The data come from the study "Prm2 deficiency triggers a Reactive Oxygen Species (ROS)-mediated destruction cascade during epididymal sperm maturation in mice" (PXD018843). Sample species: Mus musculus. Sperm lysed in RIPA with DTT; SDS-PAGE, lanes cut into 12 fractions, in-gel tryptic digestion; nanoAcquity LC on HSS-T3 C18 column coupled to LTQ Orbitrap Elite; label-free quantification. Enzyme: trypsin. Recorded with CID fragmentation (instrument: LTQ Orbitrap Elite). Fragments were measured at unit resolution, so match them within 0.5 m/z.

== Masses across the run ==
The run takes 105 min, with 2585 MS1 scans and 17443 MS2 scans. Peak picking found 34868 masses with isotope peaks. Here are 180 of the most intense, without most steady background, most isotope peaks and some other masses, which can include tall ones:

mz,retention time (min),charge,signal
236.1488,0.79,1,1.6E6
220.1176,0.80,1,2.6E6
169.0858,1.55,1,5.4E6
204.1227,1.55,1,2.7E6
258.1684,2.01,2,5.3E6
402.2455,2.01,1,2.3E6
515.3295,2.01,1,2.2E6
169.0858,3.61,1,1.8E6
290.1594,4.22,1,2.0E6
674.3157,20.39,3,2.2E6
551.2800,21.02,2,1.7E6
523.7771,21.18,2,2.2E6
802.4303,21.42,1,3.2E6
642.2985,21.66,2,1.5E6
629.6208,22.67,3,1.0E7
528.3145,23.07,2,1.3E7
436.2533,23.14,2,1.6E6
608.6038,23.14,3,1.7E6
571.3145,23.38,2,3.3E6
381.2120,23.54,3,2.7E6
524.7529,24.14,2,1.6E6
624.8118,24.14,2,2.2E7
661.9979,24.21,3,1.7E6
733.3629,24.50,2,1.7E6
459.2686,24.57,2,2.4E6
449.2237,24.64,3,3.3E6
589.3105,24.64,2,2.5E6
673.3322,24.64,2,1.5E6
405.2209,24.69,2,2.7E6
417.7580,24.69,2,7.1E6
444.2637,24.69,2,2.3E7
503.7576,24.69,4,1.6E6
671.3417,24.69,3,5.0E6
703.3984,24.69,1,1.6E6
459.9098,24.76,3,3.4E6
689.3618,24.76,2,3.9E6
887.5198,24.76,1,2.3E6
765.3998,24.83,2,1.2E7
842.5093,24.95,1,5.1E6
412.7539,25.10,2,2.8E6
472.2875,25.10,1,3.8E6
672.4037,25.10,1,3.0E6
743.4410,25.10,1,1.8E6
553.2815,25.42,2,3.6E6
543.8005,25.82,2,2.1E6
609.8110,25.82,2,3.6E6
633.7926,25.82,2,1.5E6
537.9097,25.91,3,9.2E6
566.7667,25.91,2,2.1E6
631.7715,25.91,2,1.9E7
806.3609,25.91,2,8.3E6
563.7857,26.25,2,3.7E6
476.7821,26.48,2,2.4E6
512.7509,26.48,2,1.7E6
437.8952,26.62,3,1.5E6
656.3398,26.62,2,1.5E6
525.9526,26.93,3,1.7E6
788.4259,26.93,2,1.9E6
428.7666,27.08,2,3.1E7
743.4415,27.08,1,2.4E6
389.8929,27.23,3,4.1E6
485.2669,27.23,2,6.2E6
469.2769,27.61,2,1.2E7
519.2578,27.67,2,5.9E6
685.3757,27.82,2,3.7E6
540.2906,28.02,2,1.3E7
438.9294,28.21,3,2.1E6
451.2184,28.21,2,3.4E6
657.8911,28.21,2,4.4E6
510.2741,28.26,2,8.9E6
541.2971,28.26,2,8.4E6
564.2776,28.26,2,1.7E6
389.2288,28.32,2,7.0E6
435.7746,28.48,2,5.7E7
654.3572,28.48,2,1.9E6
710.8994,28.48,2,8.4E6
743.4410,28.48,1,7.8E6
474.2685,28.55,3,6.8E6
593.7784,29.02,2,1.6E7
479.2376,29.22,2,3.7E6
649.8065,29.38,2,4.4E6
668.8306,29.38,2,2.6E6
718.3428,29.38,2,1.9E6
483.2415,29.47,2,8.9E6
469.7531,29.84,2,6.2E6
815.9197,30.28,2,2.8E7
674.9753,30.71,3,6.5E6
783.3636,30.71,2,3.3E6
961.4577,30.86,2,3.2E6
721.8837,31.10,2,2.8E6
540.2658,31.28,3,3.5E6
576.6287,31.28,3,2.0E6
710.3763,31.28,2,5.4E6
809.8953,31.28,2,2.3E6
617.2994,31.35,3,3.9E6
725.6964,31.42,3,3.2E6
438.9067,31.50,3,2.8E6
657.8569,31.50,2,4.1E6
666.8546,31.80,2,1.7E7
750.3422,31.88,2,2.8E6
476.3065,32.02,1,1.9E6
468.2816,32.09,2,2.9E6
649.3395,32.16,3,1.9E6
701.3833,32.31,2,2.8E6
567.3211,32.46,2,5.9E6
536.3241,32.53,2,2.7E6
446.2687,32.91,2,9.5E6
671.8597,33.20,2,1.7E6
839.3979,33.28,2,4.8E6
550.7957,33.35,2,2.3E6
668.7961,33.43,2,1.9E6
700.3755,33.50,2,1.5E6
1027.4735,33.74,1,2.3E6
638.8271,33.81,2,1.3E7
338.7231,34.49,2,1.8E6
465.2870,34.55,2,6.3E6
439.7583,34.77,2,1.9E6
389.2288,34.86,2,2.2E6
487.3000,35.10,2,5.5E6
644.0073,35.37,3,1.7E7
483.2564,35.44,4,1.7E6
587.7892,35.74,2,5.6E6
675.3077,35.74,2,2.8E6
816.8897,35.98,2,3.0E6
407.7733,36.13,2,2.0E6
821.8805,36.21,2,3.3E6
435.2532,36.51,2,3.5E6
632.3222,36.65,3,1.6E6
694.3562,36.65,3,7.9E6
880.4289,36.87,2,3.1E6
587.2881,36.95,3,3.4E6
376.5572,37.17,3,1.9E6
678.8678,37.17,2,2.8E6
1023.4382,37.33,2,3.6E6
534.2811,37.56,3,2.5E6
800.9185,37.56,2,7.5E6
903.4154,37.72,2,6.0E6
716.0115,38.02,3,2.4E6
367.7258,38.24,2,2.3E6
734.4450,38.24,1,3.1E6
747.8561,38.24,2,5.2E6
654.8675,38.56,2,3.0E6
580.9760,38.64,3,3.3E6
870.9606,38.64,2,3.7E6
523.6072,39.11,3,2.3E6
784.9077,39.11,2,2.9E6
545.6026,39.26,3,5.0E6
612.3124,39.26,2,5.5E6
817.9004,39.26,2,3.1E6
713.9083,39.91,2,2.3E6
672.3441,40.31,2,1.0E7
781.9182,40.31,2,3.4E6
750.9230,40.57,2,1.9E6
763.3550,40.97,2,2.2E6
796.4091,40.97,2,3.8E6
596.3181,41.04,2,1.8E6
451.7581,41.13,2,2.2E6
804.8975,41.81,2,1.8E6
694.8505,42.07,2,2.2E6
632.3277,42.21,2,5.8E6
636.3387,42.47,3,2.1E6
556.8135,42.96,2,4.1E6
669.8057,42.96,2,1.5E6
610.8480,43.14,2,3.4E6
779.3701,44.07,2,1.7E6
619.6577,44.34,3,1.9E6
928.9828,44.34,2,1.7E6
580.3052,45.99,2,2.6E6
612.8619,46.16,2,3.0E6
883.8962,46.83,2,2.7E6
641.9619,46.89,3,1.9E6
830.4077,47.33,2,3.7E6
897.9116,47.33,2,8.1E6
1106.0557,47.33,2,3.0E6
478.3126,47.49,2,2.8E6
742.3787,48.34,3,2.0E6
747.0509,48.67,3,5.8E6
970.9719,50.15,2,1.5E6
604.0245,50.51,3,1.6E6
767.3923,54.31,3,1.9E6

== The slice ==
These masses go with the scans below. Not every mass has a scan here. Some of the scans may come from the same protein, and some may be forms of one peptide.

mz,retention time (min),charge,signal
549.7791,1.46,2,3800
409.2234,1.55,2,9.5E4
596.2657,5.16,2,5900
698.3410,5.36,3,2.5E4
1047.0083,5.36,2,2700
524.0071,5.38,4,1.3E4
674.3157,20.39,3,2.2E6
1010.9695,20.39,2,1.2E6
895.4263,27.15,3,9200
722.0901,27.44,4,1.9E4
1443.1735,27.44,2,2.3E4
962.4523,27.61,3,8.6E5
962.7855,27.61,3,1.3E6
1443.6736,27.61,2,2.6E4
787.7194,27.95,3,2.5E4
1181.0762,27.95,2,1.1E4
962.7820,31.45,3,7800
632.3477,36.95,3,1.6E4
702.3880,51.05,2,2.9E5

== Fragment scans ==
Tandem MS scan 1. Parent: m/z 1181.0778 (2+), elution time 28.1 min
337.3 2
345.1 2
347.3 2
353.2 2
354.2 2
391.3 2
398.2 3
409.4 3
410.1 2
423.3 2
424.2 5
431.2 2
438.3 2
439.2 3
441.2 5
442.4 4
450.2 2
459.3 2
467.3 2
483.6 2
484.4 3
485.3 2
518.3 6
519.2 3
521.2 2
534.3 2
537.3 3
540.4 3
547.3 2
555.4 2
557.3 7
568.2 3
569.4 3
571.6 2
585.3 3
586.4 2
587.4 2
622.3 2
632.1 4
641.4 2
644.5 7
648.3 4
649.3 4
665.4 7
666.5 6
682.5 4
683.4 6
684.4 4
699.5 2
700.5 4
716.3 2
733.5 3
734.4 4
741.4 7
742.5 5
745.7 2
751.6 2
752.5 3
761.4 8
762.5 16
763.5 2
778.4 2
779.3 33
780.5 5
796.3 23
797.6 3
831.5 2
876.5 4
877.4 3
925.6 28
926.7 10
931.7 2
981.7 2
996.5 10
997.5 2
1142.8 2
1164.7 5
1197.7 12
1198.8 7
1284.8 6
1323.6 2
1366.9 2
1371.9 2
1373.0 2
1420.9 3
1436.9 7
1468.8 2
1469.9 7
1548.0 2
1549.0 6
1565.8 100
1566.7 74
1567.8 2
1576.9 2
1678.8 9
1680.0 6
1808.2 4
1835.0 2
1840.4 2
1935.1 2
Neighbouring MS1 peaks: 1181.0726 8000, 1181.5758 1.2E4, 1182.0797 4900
Fragment assignments: y5 = 557.3; y6 +S = 644.5; y7 +P = 741.4; y9 +PS = 925.6; y10 +A = 996.5; y13 +GGS = 1197.7; y14 +S = 1284.8; y15 +S = 1371.9; y17 +PP = 1565.8; y18 +L = 1678.8; b5 = 555.4; b6 +Q = 683.4; b7 +L = 796.3; b11 = 1164.7; b15 = 1436.9; y5-NH3 = 540.4; b4-H2O = 409.4; b5-H2O = 537.3; b6-H2O = 665.4; b7-NH3 = 779.3; b8-NH3 = 876.5; b7-NH3 M+1 = 780.5; b8-NH3 M+1 = 877.4; y9 M+1 = 926.7; y10 M+1 = 997.5; y13 M+1 = 1198.8; y15 M+1 = 1373.0; y17 M+1 = 1566.7
Call: NPTNQQLPPSSGGSAPSPSPSPTR
Chance of being right: 0.99
Also possible: n/a
From: Alpha-N-acetylgalactosaminide alpha-2,6-sialyltransferase 2 (St6galnac2, C0J8I2)

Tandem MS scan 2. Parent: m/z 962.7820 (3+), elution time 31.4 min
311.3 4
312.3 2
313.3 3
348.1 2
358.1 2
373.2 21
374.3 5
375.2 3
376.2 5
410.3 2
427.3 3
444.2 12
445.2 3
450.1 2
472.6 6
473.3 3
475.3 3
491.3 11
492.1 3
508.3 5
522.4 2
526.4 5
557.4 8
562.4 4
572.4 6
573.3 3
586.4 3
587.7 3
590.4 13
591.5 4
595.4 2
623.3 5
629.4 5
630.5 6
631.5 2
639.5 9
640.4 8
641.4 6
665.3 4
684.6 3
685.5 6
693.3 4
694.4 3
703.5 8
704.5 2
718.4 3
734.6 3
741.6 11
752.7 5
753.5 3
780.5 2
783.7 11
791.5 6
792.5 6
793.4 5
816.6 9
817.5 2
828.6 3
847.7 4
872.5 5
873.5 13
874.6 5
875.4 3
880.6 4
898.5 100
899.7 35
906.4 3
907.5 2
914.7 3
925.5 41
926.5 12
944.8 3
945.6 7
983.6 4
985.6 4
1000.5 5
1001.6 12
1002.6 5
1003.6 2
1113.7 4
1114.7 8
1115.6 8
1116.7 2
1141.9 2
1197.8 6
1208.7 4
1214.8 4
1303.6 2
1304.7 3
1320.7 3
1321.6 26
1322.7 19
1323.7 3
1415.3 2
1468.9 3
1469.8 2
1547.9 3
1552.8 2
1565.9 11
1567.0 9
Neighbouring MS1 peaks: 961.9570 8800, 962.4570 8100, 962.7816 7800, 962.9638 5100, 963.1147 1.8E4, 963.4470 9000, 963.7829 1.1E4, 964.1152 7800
Fragment assignments: y3 +PTR = 373.2; y5 +PS = 557.4; y7 +PS = 741.6; y8 +S = 828.6; y9 +P = 925.5; y13 = 1197.8; y16 +PSS = 1468.9; y17 +P = 1565.9; y17 2+ = 783.7; b5 = 526.4; b11 = 1208.7; b12 +L = 1321.6; b12-H2O = 1303.6; b12-NH3 = 1304.7; y3 M+1 = 374.3; y9 M+1 = 926.5; b12 M+1 = 1322.7; y16 M+1 = 1469.8; y17 M+1 = 1567.0
Call: SN(deam)HADNPTNQQLPPSSGGSAPSPSPSPTR
Chance of being right: 0.35
Also possible: SNHADN(deam)PTNQQLPPSSGGSAPSPSPSPTR, 0.20; SNHADNPTN(deam)QQLPPSSGGSAPSPSPSPTR, 0.10; SNHADNPTNQ(deam)QLPPSSGGSAPSPSPSPTR, 0.10
The site of the modification is ambiguous.
From: Alpha-N-acetylgalactosaminide alpha-2,6-sialyltransferase 2 (St6galnac2, C0J8I2), if the peptide is right

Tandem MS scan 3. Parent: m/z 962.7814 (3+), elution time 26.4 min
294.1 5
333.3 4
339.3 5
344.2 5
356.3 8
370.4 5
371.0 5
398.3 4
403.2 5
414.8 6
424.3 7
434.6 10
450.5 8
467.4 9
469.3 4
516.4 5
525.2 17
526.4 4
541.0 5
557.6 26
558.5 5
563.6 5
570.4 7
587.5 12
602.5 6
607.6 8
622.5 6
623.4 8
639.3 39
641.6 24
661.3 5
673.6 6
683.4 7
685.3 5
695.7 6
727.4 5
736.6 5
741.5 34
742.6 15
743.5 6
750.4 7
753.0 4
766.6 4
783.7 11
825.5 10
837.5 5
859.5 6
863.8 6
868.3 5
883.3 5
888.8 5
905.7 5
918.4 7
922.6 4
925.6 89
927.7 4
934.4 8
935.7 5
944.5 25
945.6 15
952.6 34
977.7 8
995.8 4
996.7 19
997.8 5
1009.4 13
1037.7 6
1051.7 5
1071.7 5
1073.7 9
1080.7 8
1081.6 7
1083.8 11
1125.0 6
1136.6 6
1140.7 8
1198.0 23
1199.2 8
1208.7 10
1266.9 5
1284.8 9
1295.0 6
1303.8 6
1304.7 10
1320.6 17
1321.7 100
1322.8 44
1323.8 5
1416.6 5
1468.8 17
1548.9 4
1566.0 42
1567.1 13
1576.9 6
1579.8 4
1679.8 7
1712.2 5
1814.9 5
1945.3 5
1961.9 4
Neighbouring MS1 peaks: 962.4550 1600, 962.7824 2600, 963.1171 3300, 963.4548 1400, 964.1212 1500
Compared with scan 1, this peptide measures about 525.18 Da heavier. Shared peaks include that scan's y5, y7, y9, y10, y13, y14 and y17. Shifted by that mass: scan 1's b5 to 1080.7 (b10 here), b6 to 1208.7 (b11 here), b7 to 1321.7 (b12 here), b15 to 1961.9 (b20 here).
Fragment assignments: y5 = 557.6; y7 +PS = 741.5; y9 +PS = 925.6; y10 +A = 996.7; y11 +S = 1083.8; y12 +G = 1140.7; y13 +G = 1198.0; y14 +S = 1284.8; y16 +PS = 1468.8; y17 +P = 1566.0; y17 2+ = 783.7; y23 2+ = 1125.0; b3 +SNH = 339.3; b5 +AD = 525.2; b6 +N = 639.3; b7 +P = 736.6; b8 +T = 837.5; b9 +N(deam) = 952.6; b10 +Q = 1080.7; b10 2+ = 541.0; b11 +Q = 1208.7; b12 +L = 1321.7; b20 = 1961.9; b22 2+ +PS = 1073.7; b12-NH3 = 1304.7; b5 M+1 = 526.4; y5 M+1 = 558.5; y7 M+1 = 742.6; y10 M+1 = 997.8; y13 M+1 = 1199.2; b12 M+1 = 1322.8; y17 M+1 = 1567.1
Call: SNHADNPTN(deam)QQLPPSSGGSAPSPSPSPTR
Chance of being right: 0.80
Also possible: SNHADNPTNQ(deam)QLPPSSGGSAPSPSPSPTR, 0.10
The site of the modification is ambiguous.
From: Alpha-N-acetylgalactosaminide alpha-2,6-sialyltransferase 2 (St6galnac2, C0J8I2)

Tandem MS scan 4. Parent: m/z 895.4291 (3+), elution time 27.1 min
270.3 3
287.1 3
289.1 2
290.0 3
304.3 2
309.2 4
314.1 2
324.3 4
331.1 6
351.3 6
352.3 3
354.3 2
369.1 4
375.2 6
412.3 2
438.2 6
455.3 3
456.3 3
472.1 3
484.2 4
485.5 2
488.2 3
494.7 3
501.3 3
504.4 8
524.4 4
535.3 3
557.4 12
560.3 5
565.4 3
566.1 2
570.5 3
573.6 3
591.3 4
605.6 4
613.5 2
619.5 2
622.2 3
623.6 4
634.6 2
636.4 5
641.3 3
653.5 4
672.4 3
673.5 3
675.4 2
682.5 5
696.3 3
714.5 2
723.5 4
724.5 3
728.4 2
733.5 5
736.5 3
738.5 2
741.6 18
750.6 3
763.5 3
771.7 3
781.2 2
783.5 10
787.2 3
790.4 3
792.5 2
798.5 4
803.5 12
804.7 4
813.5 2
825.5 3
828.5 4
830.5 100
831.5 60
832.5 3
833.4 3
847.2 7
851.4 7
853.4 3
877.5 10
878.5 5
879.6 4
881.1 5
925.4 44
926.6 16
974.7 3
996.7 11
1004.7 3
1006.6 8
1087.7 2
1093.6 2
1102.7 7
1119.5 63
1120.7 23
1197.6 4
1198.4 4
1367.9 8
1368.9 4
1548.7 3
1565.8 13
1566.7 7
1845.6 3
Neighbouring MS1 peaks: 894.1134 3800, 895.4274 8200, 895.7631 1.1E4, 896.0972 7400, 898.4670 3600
Against scan 1, the neutral mass is about 323.12 Da heavier. The peaks in common include scan 1's y5, y7, y9, y10, y13 and y17. Moved by the same mass: that scan's b6 to 1006.6 (b9 here), b7 to 1119.5 (b10 here).
Fragment assignments: y5 = 557.4; y7 +PS = 741.6; y8 +S = 828.5; y9 +P = 925.4; y10 +A = 996.7; y13 +GGS = 1197.6; y17 = 1565.8; y17 2+ = 783.5; b3 +HAD = 324.3; b4 +N = 438.2; b5 +P = 535.3; b6 +T = 636.4; b7 +N = 750.6; b9 +QQ = 1006.6; b10 +L = 1119.5; y7-H2O = 723.5; y9 M+1 = 926.6; b10 M+1 = 1120.7; y17 M+1 = 1566.7
Call: HADNPTNQQLPPSSGGSAPSPSPSPTR
Chance of being right: 0.99
Also possible: n/a
From: Alpha-N-acetylgalactosaminide alpha-2,6-sialyltransferase 2 (St6galnac2, C0J8I2)

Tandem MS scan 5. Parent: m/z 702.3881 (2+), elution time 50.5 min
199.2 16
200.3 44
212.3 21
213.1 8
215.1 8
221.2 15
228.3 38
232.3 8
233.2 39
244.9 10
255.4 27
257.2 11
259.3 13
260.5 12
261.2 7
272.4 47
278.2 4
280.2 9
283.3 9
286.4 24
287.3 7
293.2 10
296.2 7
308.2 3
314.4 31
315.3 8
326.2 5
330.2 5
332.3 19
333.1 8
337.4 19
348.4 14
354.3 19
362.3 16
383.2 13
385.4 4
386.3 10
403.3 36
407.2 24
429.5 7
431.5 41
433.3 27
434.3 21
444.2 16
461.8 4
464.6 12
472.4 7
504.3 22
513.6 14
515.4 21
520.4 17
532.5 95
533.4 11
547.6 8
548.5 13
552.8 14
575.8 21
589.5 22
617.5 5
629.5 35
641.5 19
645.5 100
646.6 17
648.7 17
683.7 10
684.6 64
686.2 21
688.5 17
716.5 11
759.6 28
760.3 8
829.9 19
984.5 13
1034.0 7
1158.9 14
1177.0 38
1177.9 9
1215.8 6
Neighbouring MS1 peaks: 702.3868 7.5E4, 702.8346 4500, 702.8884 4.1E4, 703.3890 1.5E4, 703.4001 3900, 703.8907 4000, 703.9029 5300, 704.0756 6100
Fragment assignments: y2 +PR(me) = 286.4; y3 +V = 385.4; y4 +Y = 548.5; y5 +P = 645.5; y6 +A = 716.5; y10 = 1177.0; b2 +NI = 228.3; b6 = 688.5; b7 +A = 759.6; b11 = 1215.8; b3-NH3 = 308.2; a2 = 200.3; y5 M+1 = 646.6; y10 M+1 = 1177.9
Call: NIPSYIAPYVPR(me)
Chance of being right: 0.65
Also possible: n/a
From: Alpha-N-acetylgalactosaminide alpha-2,6-sialyltransferase 2 (St6galnac2, C0J8I2), if the peptide is right

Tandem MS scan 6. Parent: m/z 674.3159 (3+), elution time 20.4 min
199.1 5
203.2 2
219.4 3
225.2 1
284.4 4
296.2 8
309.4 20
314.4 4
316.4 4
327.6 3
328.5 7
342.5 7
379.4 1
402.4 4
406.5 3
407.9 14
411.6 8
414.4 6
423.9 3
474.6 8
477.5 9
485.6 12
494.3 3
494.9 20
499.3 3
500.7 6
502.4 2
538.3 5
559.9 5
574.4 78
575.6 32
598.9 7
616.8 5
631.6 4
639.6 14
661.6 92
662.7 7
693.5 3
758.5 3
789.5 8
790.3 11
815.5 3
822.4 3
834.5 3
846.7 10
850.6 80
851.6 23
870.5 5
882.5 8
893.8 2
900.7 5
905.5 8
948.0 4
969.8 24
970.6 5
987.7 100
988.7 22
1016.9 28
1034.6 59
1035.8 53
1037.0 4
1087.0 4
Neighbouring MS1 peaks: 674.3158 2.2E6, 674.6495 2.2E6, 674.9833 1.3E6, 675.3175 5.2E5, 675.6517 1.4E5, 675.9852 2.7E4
Fragment assignments: y4 = 477.5; y5 +P = 574.4; y6 +S = 661.6; y7 +Q = 789.5; y9 +PT = 987.7; b3 +(ac)-SSP = 314.4; b6 +SHT = 639.6; b8 +PN = 850.6; b9 2+ +P = 474.6; b10 +S = 1034.6; y9-H2O = 969.8; y9-H2O 2+ = 485.6; b3-H2O = 296.2; y5 M+1 = 575.6; y6 M+1 = 662.7; b8 M+1 = 851.6; y9-H2O M+1 = 970.6; y9 M+1 = 988.7
Call: (ac)-SSPSHTPNPSPTQSPSQSR
Chance of being right: 0.99
Also possible: n/a
From: Alpha-N-acetylgalactosaminide alpha-2,6-sialyltransferase 2 (St6galnac2, C0J8I2)

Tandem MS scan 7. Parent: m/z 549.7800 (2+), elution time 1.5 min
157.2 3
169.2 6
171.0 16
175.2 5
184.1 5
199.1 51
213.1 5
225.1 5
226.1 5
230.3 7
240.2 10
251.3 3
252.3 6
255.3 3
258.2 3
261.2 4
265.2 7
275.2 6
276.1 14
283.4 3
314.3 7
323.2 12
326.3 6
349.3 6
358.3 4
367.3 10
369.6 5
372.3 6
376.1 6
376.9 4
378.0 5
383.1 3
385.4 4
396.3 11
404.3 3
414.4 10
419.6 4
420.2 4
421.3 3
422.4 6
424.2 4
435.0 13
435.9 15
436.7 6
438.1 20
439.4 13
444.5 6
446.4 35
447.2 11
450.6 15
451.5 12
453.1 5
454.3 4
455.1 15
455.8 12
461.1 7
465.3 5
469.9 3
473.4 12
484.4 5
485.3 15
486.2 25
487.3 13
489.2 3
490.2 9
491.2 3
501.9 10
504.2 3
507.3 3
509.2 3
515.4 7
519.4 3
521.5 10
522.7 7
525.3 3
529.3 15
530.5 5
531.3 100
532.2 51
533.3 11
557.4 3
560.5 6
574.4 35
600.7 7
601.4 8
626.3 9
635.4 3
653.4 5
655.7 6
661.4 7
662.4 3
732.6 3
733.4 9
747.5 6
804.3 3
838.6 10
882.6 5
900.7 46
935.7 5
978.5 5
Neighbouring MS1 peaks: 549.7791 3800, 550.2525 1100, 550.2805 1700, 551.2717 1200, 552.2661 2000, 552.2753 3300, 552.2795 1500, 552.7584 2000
Fragment assignments: y1 +R = 175.2; y4 +PSS = 446.4; y5 +Q = 574.4; y6 +S = 661.4; y9 +PAA = 900.7; b2 +PT = 199.1; b4 +PA = 367.3; b6 +AS = 525.3; b7 +Q = 653.4; y5-NH3 = 557.4; y9-H2O = 882.6; b7-H2O = 635.4; b8-NH3 = 733.4; a2 = 171.0; y4 M+1 = 447.2; y6 M+1 = 662.4
Call: PTPAASQPSSR
Chance of being right: 0.99
Also possible: n/a
From: Alpha-N-acetylgalactosaminide alpha-2,6-sialyltransferase 2 (St6galnac2, C0J8I2)

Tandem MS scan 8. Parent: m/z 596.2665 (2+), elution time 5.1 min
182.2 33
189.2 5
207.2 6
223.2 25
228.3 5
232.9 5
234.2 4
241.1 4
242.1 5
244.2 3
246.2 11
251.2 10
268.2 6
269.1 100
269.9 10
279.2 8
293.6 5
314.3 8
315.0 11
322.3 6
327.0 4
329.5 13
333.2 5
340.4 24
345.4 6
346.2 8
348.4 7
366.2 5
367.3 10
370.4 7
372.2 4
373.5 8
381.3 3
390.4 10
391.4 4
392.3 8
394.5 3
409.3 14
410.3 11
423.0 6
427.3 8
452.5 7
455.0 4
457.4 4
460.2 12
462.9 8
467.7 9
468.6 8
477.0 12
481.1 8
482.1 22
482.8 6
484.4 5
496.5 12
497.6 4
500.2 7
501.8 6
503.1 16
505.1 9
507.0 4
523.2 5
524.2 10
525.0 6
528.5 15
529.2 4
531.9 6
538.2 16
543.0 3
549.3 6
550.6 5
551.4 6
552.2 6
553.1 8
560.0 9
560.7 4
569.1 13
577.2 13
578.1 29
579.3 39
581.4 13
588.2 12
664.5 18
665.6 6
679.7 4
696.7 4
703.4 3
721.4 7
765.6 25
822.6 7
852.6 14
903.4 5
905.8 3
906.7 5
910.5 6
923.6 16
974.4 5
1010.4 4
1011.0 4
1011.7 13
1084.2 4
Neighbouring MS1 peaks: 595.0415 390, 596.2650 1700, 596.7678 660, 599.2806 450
Fragment assignments: y1 +Y = 182.2; y2 +S = 269.1; y3 +A = 340.4; y4 +S = 427.3; y5 +T = 528.5; b4 = 409.3; b7 +SPA = 664.5; b8 +T = 765.6; b9 +S = 852.6; b10 +A = 923.6; y3-H2O = 322.3; y6-H2O = 581.4; a4 = 381.3; b7 M+1 = 665.6
Call: SPSHSPATSASY
Chance of being right: 0.99
Also possible: n/a
From: Alpha-N-acetylgalactosaminide alpha-2,6-sialyltransferase 2 (St6galnac2, C0J8I2)

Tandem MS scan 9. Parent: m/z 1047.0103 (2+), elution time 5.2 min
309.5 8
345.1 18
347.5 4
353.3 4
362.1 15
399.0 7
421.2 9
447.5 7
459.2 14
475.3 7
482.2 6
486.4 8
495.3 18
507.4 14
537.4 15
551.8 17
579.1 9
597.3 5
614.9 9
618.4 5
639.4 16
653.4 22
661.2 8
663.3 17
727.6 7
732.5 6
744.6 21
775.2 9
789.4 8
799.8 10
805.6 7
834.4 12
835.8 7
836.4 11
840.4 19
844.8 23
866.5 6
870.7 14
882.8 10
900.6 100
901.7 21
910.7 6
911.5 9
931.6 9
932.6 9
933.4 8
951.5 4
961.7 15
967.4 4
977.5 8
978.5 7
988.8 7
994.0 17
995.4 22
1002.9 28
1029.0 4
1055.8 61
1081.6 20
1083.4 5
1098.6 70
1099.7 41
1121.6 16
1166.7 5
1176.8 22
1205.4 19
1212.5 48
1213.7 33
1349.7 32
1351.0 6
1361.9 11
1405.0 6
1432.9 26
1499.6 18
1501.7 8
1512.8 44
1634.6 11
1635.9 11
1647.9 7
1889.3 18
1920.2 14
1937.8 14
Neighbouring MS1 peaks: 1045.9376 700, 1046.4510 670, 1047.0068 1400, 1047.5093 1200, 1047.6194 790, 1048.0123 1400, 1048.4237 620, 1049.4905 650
Against scan 7, the neutral mass is about 994.46 Da heavier. Recurring here: that scan's y6 and y9. Shifted by that mass: that scan's b4 to 1361.9 (b14 here), b7 to 1647.9 (b17 here).
Fragment assignments: y6 = 661.2; y7 +A = 732.5; y9 +PA = 900.6; y11 +PT = 1098.6; y12 +N = 1212.5; y13 +H = 1349.7; b5 = 459.2; b8 +PTS = 744.6; b10 +HN = 995.4; b12 2+ +PT = 597.3; b14 +PA = 1361.9; b15 +A = 1432.9; b17 +SQ = 1647.9; y11-NH3 = 1081.6; b7-H2O = 639.4; b8-NH3 = 727.6; b10-H2O = 977.5; b16-H2O = 1501.7; a10 = 967.4; y9 M+1 = 901.7; y11 M+1 = 1099.7; y12 M+1 = 1213.7
Call: GASSRPTSHNPTPAASQPSSR
Chance of being right: 0.90
Also possible: n/a
From: Alpha-N-acetylgalactosaminide alpha-2,6-sialyltransferase 2 (St6galnac2, C0J8I2)

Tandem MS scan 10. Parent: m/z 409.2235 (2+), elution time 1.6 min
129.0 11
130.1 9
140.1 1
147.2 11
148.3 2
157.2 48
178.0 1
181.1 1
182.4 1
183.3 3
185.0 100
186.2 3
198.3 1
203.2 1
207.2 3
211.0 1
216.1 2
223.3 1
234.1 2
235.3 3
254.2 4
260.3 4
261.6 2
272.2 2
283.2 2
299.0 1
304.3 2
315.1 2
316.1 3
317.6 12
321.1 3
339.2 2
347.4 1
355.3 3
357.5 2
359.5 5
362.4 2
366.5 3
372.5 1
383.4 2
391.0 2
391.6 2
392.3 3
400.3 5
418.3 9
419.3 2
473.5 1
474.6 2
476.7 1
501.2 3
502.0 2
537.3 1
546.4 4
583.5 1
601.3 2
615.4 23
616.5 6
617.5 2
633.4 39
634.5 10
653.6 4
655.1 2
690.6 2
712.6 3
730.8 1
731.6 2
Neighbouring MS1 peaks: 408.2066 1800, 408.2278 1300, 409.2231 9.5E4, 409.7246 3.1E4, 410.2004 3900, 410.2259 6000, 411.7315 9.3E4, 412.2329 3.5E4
Fragment assignments: y1 +K = 147.2; y2 +L = 260.3; y4 +TG = 418.3; y5 +Q = 546.4; y6 +S = 633.4; y6 2+ = 317.6; b2 +SP = 185.0; b3 +S = 272.2; b5 +QT = 501.2; y1-H2O = 129.0; y6-H2O = 615.4; b3-H2O = 254.2; a2 = 157.2; y4 M+1 = 419.3; b5 M+1 = 502.0; y6-H2O M+1 = 616.5; y6 M+1 = 634.5
Call: SPSQTGLK
Chance of being right: 0.99
Also possible: n/a
From: Alpha-N-acetylgalactosaminide alpha-2,6-sialyltransferase 2 (St6galnac2, C0J8I2)

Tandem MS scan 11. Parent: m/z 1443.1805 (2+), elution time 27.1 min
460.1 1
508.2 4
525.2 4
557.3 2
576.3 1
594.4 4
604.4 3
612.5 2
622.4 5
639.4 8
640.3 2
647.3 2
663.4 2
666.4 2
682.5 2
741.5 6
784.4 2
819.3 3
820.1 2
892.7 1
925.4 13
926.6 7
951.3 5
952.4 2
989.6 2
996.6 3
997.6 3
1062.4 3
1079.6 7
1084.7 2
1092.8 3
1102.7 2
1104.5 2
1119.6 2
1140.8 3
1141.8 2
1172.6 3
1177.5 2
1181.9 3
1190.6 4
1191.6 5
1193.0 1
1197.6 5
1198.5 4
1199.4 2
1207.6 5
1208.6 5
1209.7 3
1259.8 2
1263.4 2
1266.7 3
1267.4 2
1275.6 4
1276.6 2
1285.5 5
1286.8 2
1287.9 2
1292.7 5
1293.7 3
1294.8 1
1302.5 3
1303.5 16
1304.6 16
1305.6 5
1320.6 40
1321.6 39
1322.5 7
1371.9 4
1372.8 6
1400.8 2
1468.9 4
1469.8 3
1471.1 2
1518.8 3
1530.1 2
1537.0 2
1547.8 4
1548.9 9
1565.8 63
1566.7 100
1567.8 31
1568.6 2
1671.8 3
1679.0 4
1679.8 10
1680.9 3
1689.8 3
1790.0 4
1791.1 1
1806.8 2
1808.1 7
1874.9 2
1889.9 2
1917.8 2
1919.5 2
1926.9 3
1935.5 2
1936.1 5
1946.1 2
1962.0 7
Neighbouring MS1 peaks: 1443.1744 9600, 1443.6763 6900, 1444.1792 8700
Relative to scan 4, the neutral mass is about 201.08 Da heavier. Recurring here: scan 4's y5, y7, y9, y10, y13 and y17. Shifted by that mass: that scan's b3 to 525.2 (b5 here), b4 to 639.4 (b6 here), b7 to 951.3 (b9 here), b9 to 1207.6 (b11 here), b10 to 1320.6 (b12 here).
Fragment assignments: y5 = 557.3; y7 +PS = 741.5; y9 +PS = 925.4; y10 +A = 996.6; y12 +GS = 1140.8; y13 +G = 1197.6; y15 +SS = 1371.9; y16 +P = 1468.9; y17 +P = 1565.8; y18 +L = 1679.0; b5 = 525.2; b6 +N = 639.4; b9 +PTN = 951.3; b10 +Q = 1079.6; b11 +Q = 1207.6; b12 +L = 1320.6; b19 = 1889.9; y14-H2O = 1266.7; y17-H2O = 1547.8; y17-NH3 = 1548.9; y19-NH3 = 1790.0; b5-NH3 = 508.2; b6-NH3 = 622.4; b8-H2O = 819.3; b10-NH3 = 1062.4; b11-NH3 = 1190.6; b12-H2O = 1302.5; b12-NH3 = 1303.5; b13-NH3 = 1400.8; b16-NH3 = 1671.8; a12 = 1292.7; b6 M+1 = 640.3; b8-H2O M+1 = 820.1; b9 M+1 = 952.4; y12 M+1 = 1141.8; y13 M+1 = 1198.5; b12-NH3 M+1 = 1304.6; b12 M+1 = 1321.6; y16 M+1 = 1469.8; y19-NH3 M+1 = 1791.1
Call: SNHADNPTNQQLPPSSGGSAPSPSPSPTR
Chance of being right: 0.99
Also possible: n/a
From: Alpha-N-acetylgalactosaminide alpha-2,6-sialyltransferase 2 (St6galnac2, C0J8I2)

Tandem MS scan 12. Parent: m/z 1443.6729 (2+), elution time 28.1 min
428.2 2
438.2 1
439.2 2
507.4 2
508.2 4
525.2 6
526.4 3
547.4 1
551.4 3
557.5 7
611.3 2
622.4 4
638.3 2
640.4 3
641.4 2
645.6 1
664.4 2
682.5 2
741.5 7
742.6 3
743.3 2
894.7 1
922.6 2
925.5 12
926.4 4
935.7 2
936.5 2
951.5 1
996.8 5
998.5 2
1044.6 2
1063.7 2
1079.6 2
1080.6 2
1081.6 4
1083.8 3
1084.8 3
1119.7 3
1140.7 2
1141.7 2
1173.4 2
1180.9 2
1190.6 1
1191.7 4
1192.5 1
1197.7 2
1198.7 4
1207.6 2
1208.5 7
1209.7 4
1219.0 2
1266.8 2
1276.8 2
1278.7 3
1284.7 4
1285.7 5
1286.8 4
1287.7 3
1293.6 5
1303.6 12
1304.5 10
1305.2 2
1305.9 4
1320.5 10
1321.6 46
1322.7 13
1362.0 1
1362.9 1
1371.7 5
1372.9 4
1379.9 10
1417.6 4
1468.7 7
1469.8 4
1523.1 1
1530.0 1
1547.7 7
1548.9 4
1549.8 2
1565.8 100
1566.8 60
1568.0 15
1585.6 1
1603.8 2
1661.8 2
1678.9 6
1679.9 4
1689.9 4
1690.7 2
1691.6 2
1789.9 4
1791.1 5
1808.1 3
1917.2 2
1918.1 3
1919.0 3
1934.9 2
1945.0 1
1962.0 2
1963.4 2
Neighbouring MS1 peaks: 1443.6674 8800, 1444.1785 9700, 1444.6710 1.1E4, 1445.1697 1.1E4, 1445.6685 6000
Fragment assignments: y5 = 557.5; y7 +PS = 741.5; y9 +PS = 925.5; y12 +GSA = 1140.7; y13 +G = 1197.7; y14 +S = 1284.7; y15 +S = 1371.7; y16 +P = 1468.7; y17 +P = 1565.8; y18 +L = 1678.9; b5 = 525.2; b11 = 1208.5; b12 +L = 1321.6; b16 = 1689.9; b20 = 1962.0; y17-H2O = 1547.7; y19-NH3 = 1789.9; b5-NH3 = 508.2; b6-H2O = 622.4; b12-H2O = 1303.6; a12 = 1293.6; y7 M+1 = 742.6; y9 M+1 = 926.4; b11 M+1 = 1209.7; b12 M+1 = 1322.7; y15 M+1 = 1372.9; y16 M+1 = 1469.8; y17-H2O M+1 = 1548.9; y17 M+1 = 1566.8; y18 M+1 = 1679.9; b16 M+1 = 1690.7; y19-NH3 M+1 = 1791.1
Call: SNHADN(deam)PTNQQLPPSSGGSAPSPSPSPTR
Chance of being right: 0.35
Also possible: SN(deam)HADNPTNQQLPPSSGGSAPSPSPSPTR, 0.35; SNHADNPTNQQ(deam)LPPSSGGSAPSPSPSPTR, 0.15; SNHADNPTN(deam)QQLPPSSGGSAPSPSPSPTR, 0.05
The site of the modification is ambiguous.
From: Alpha-N-acetylgalactosaminide alpha-2,6-sialyltransferase 2 (St6galnac2, C0J8I2)

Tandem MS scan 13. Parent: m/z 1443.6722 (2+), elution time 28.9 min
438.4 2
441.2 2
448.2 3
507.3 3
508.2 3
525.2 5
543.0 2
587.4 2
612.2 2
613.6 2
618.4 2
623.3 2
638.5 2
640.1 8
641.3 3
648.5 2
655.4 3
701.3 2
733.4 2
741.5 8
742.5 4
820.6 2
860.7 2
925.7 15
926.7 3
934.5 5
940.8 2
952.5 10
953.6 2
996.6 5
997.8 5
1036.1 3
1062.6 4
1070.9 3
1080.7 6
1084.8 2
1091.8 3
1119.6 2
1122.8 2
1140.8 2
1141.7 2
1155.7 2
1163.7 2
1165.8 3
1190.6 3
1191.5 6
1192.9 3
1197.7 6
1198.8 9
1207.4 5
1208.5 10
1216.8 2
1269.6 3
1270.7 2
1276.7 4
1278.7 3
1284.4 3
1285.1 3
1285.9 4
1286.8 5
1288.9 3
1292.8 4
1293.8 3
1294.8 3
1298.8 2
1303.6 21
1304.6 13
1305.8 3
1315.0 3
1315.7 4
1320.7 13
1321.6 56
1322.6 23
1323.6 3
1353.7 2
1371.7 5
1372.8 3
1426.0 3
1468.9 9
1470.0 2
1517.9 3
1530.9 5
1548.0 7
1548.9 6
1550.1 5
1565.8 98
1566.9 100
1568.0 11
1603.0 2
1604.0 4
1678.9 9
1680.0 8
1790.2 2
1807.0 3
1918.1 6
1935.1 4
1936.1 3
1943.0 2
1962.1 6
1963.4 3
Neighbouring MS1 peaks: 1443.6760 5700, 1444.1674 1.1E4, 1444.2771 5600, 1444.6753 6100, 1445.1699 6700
Against scan 11, the neutral mass is about 0.98 Da heavier. Recurring here: that scan's y7, y9, y10, y13, y15, y16, y17 and y18.
Fragment assignments: y7 = 741.5; y9 +PS = 925.7; y10 +A = 996.6; y13 +GGS = 1197.7; y15 +SS = 1371.7; y16 +P = 1468.9; y17 +P = 1565.8; y18 +L = 1678.9; y19 +Q = 1807.0; y20 +Q = 1935.1; b5 = 525.2; b6 +N(deam) = 640.1; b9 +PTN = 952.5; b10 +Q = 1080.7; b11 +Q = 1208.5; b12 +L = 1321.6; b20 = 1962.1; y15-H2O = 1353.7; y17-H2O = 1548.0; b5-H2O = 507.3; b5-NH3 = 508.2; b6-NH3 = 623.3; b9-H2O = 934.5; b10-H2O = 1062.6; b11-H2O = 1190.6; b11-NH3 = 1191.5; b12-H2O = 1303.6; b6 M+1 = 641.3; y7 M+1 = 742.5; y9 M+1 = 926.7; b9 M+1 = 953.6; b12 M+1 = 1322.6; y15 M+1 = 1372.8; y16 M+1 = 1470.0; y17 M+1 = 1566.9; y18 M+1 = 1680.0; y20 M+1 = 1936.1
Call: SNHADN(deam)PTNQQLPPSSGGSAPSPSPSPTR
Chance of being right: 0.65
Also possible: SNHADNPTN(deam)QQLPPSSGGSAPSPSPSPTR, 0.15; SN(deam)HADNPTNQQLPPSSGGSAPSPSPSPTR, 0.15
The site of the modification is ambiguous.
From: Alpha-N-acetylgalactosaminide alpha-2,6-sialyltransferase 2 (St6galnac2, C0J8I2)

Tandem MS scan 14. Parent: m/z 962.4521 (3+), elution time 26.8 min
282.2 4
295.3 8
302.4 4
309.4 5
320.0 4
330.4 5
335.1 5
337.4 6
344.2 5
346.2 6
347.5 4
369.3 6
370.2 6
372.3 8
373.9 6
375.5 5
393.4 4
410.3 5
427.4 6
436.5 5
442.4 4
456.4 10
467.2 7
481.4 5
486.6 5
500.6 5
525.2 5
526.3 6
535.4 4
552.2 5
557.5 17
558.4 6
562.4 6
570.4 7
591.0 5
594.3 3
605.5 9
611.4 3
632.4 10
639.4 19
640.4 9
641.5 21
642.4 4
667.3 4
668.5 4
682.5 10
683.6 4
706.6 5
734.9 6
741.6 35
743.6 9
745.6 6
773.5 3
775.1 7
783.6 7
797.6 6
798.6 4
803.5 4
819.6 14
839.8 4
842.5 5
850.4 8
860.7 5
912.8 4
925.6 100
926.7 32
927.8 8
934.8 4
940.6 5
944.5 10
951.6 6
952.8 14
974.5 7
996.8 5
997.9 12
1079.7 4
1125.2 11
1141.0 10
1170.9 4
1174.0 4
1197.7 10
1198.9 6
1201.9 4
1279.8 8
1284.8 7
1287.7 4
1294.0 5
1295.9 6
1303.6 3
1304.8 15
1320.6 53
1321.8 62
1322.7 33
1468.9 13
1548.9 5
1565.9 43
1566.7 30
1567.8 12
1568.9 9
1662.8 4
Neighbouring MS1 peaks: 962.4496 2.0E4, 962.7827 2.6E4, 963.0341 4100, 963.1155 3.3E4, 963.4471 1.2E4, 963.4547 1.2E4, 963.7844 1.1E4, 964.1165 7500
The same neutral mass as scan 11, at another charge and at about the same time. Shared peaks include that scan's b12, y5, y7, y9, y10, y13, y16 and y17.
Fragment assignments: y5 = 557.5; y7 +PS = 741.6; y9 +PS = 925.6; y10 +A = 996.8; y13 +GGS = 1197.7; y14 +S = 1284.8; y16 +PS = 1468.9; y17 +P = 1565.9; y17 2+ = 783.6; b4 = 410.3; b6 +DN = 639.4; b9 +PTN = 951.6; b10 +Q = 1079.7; b12 +QL = 1320.6; y4-H2O = 442.4; y17-NH3 = 1548.9; b4-NH3 = 393.4; a6 = 611.4; y5 M+1 = 558.4; b6 M+1 = 640.4; y9 M+1 = 926.7; y17 M+1 = 1566.7
Call: SNHADNPTNQQLPPSSGGSAPSPSPSPTR
Chance of being right: 0.99
Also possible: n/a
From: Alpha-N-acetylgalactosaminide alpha-2,6-sialyltransferase 2 (St6galnac2, C0J8I2)

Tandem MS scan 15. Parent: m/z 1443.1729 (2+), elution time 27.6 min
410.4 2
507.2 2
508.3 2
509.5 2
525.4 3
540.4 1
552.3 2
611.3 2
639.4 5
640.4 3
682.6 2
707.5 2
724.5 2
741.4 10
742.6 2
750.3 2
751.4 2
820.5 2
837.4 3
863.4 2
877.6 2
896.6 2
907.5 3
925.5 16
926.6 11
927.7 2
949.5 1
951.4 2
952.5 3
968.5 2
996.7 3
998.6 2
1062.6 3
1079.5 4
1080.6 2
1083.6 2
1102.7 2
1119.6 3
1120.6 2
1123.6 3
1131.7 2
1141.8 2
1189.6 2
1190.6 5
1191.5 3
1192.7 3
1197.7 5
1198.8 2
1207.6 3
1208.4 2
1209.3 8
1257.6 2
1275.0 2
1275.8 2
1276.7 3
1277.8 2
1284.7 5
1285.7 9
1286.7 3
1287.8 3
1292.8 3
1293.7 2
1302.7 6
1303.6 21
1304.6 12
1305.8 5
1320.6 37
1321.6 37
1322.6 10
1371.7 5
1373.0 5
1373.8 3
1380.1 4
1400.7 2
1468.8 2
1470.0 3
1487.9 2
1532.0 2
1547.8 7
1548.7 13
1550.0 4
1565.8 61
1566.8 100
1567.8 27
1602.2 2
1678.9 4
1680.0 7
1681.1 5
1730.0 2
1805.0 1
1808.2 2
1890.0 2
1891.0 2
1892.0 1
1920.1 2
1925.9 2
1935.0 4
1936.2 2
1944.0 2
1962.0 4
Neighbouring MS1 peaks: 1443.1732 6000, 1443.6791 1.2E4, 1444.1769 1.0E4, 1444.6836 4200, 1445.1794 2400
The same neutral mass as scan 14, at another charge. The peaks in common include scan 14's b10, b12, y7, y9, y10, y13, y14 and y17.
Fragment assignments: y7 = 741.4; y9 +PS = 925.5; y10 +A = 996.7; y11 +S = 1083.6; y13 +GG = 1197.7; y14 +S = 1284.7; y15 +S = 1371.7; y17 +PP = 1565.8; y18 +L = 1678.9; y20 +QQ = 1935.0; b5 = 525.4; b6 +N = 639.4; b8 +PT = 837.4; b9 +N = 951.4; b10 +Q = 1079.5; b11 +Q = 1207.6; b12 +L = 1320.6; y7-NH3 = 724.5; y9-H2O = 907.5; y12-NH3 = 1123.6; y17-H2O = 1547.8; y17-NH3 = 1548.7; b5-H2O = 507.2; b10-NH3 = 1062.6; b11-H2O = 1189.6; b11-NH3 = 1190.6; b12-H2O = 1302.7; b12-NH3 = 1303.6; a12 = 1292.8; y7 M+1 = 742.6; y9 M+1 = 926.6; b10 M+1 = 1080.6; b11-NH3 M+1 = 1191.5; y13 M+1 = 1198.8; b11 M+1 = 1208.4; b12-NH3 M+1 = 1304.6; b12 M+1 = 1321.6; y20 M+1 = 1936.2
Call: SNHADNPTNQQLPPSSGGSAPSPSPSPTR
Chance of being right: 0.99
Also possible: n/a
From: Alpha-N-acetylgalactosaminide alpha-2,6-sialyltransferase 2 (St6galnac2, C0J8I2)

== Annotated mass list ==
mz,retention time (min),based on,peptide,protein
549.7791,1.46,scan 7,PTPAASQPSSR,St6galnac2
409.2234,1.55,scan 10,SPSQTGLK,St6galnac2
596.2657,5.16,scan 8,SPSHSPATSASY,St6galnac2
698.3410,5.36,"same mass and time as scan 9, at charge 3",GASSRPTSHNPTPAASQPSSR,St6galnac2
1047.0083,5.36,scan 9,GASSRPTSHNPTPAASQPSSR,St6galnac2
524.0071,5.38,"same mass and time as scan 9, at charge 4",GASSRPTSHNPTPAASQPSSR,St6galnac2
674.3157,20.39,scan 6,(ac)-SSPSHTPNPSPTQSPSQSR,St6galnac2
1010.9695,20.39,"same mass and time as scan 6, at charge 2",(ac)-SSPSHTPNPSPTQSPSQSR,St6galnac2
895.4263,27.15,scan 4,HADNPTNQQLPPSSGGSAPSPSPSPTR,St6galnac2
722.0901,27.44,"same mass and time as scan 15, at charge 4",SNHADNPTNQQLPPSSGGSAPSPSPSPTR,St6galnac2
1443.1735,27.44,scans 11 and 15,SNHADNPTNQQLPPSSGGSAPSPSPSPTR,St6galnac2
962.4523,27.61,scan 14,SNHADNPTNQQLPPSSGGSAPSPSPSPTR,St6galnac2
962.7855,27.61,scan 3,SNHADNPTN(deam)QQLPPSSGGSAPSPSPSPTR (site uncertain),St6galnac2
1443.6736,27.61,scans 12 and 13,SNHADN(deam)PTNQQLPPSSGGSAPSPSPSPTR (site uncertain),St6galnac2
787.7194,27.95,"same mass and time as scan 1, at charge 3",NPTNQQLPPSSGGSAPSPSPSPTR,St6galnac2
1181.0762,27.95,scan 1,NPTNQQLPPSSGGSAPSPSPSPTR,St6galnac2
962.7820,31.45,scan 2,SN(deam)HADNPTNQQLPPSSGGSAPSPSPSPTR (only a guess),"St6galnac2, if the peptide is right"
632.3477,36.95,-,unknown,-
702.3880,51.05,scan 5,NIPSYIAPYVPR(me) (uncertain),"St6galnac2, if the peptide is right"

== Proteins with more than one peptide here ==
- Scans 1, 3, 4, 6, 7, 8, 9, 10, 11, 12, 13, 14 and 15: 8 peptides of Alpha-N-acetylgalactosaminide alpha-2,6-sialyltransferase 2 (St6galnac2, C0J8I2). These scans cover residues 2-70, 98-105 and 122-133 of its 289 residues. Scans 2 and 5 may belong here too.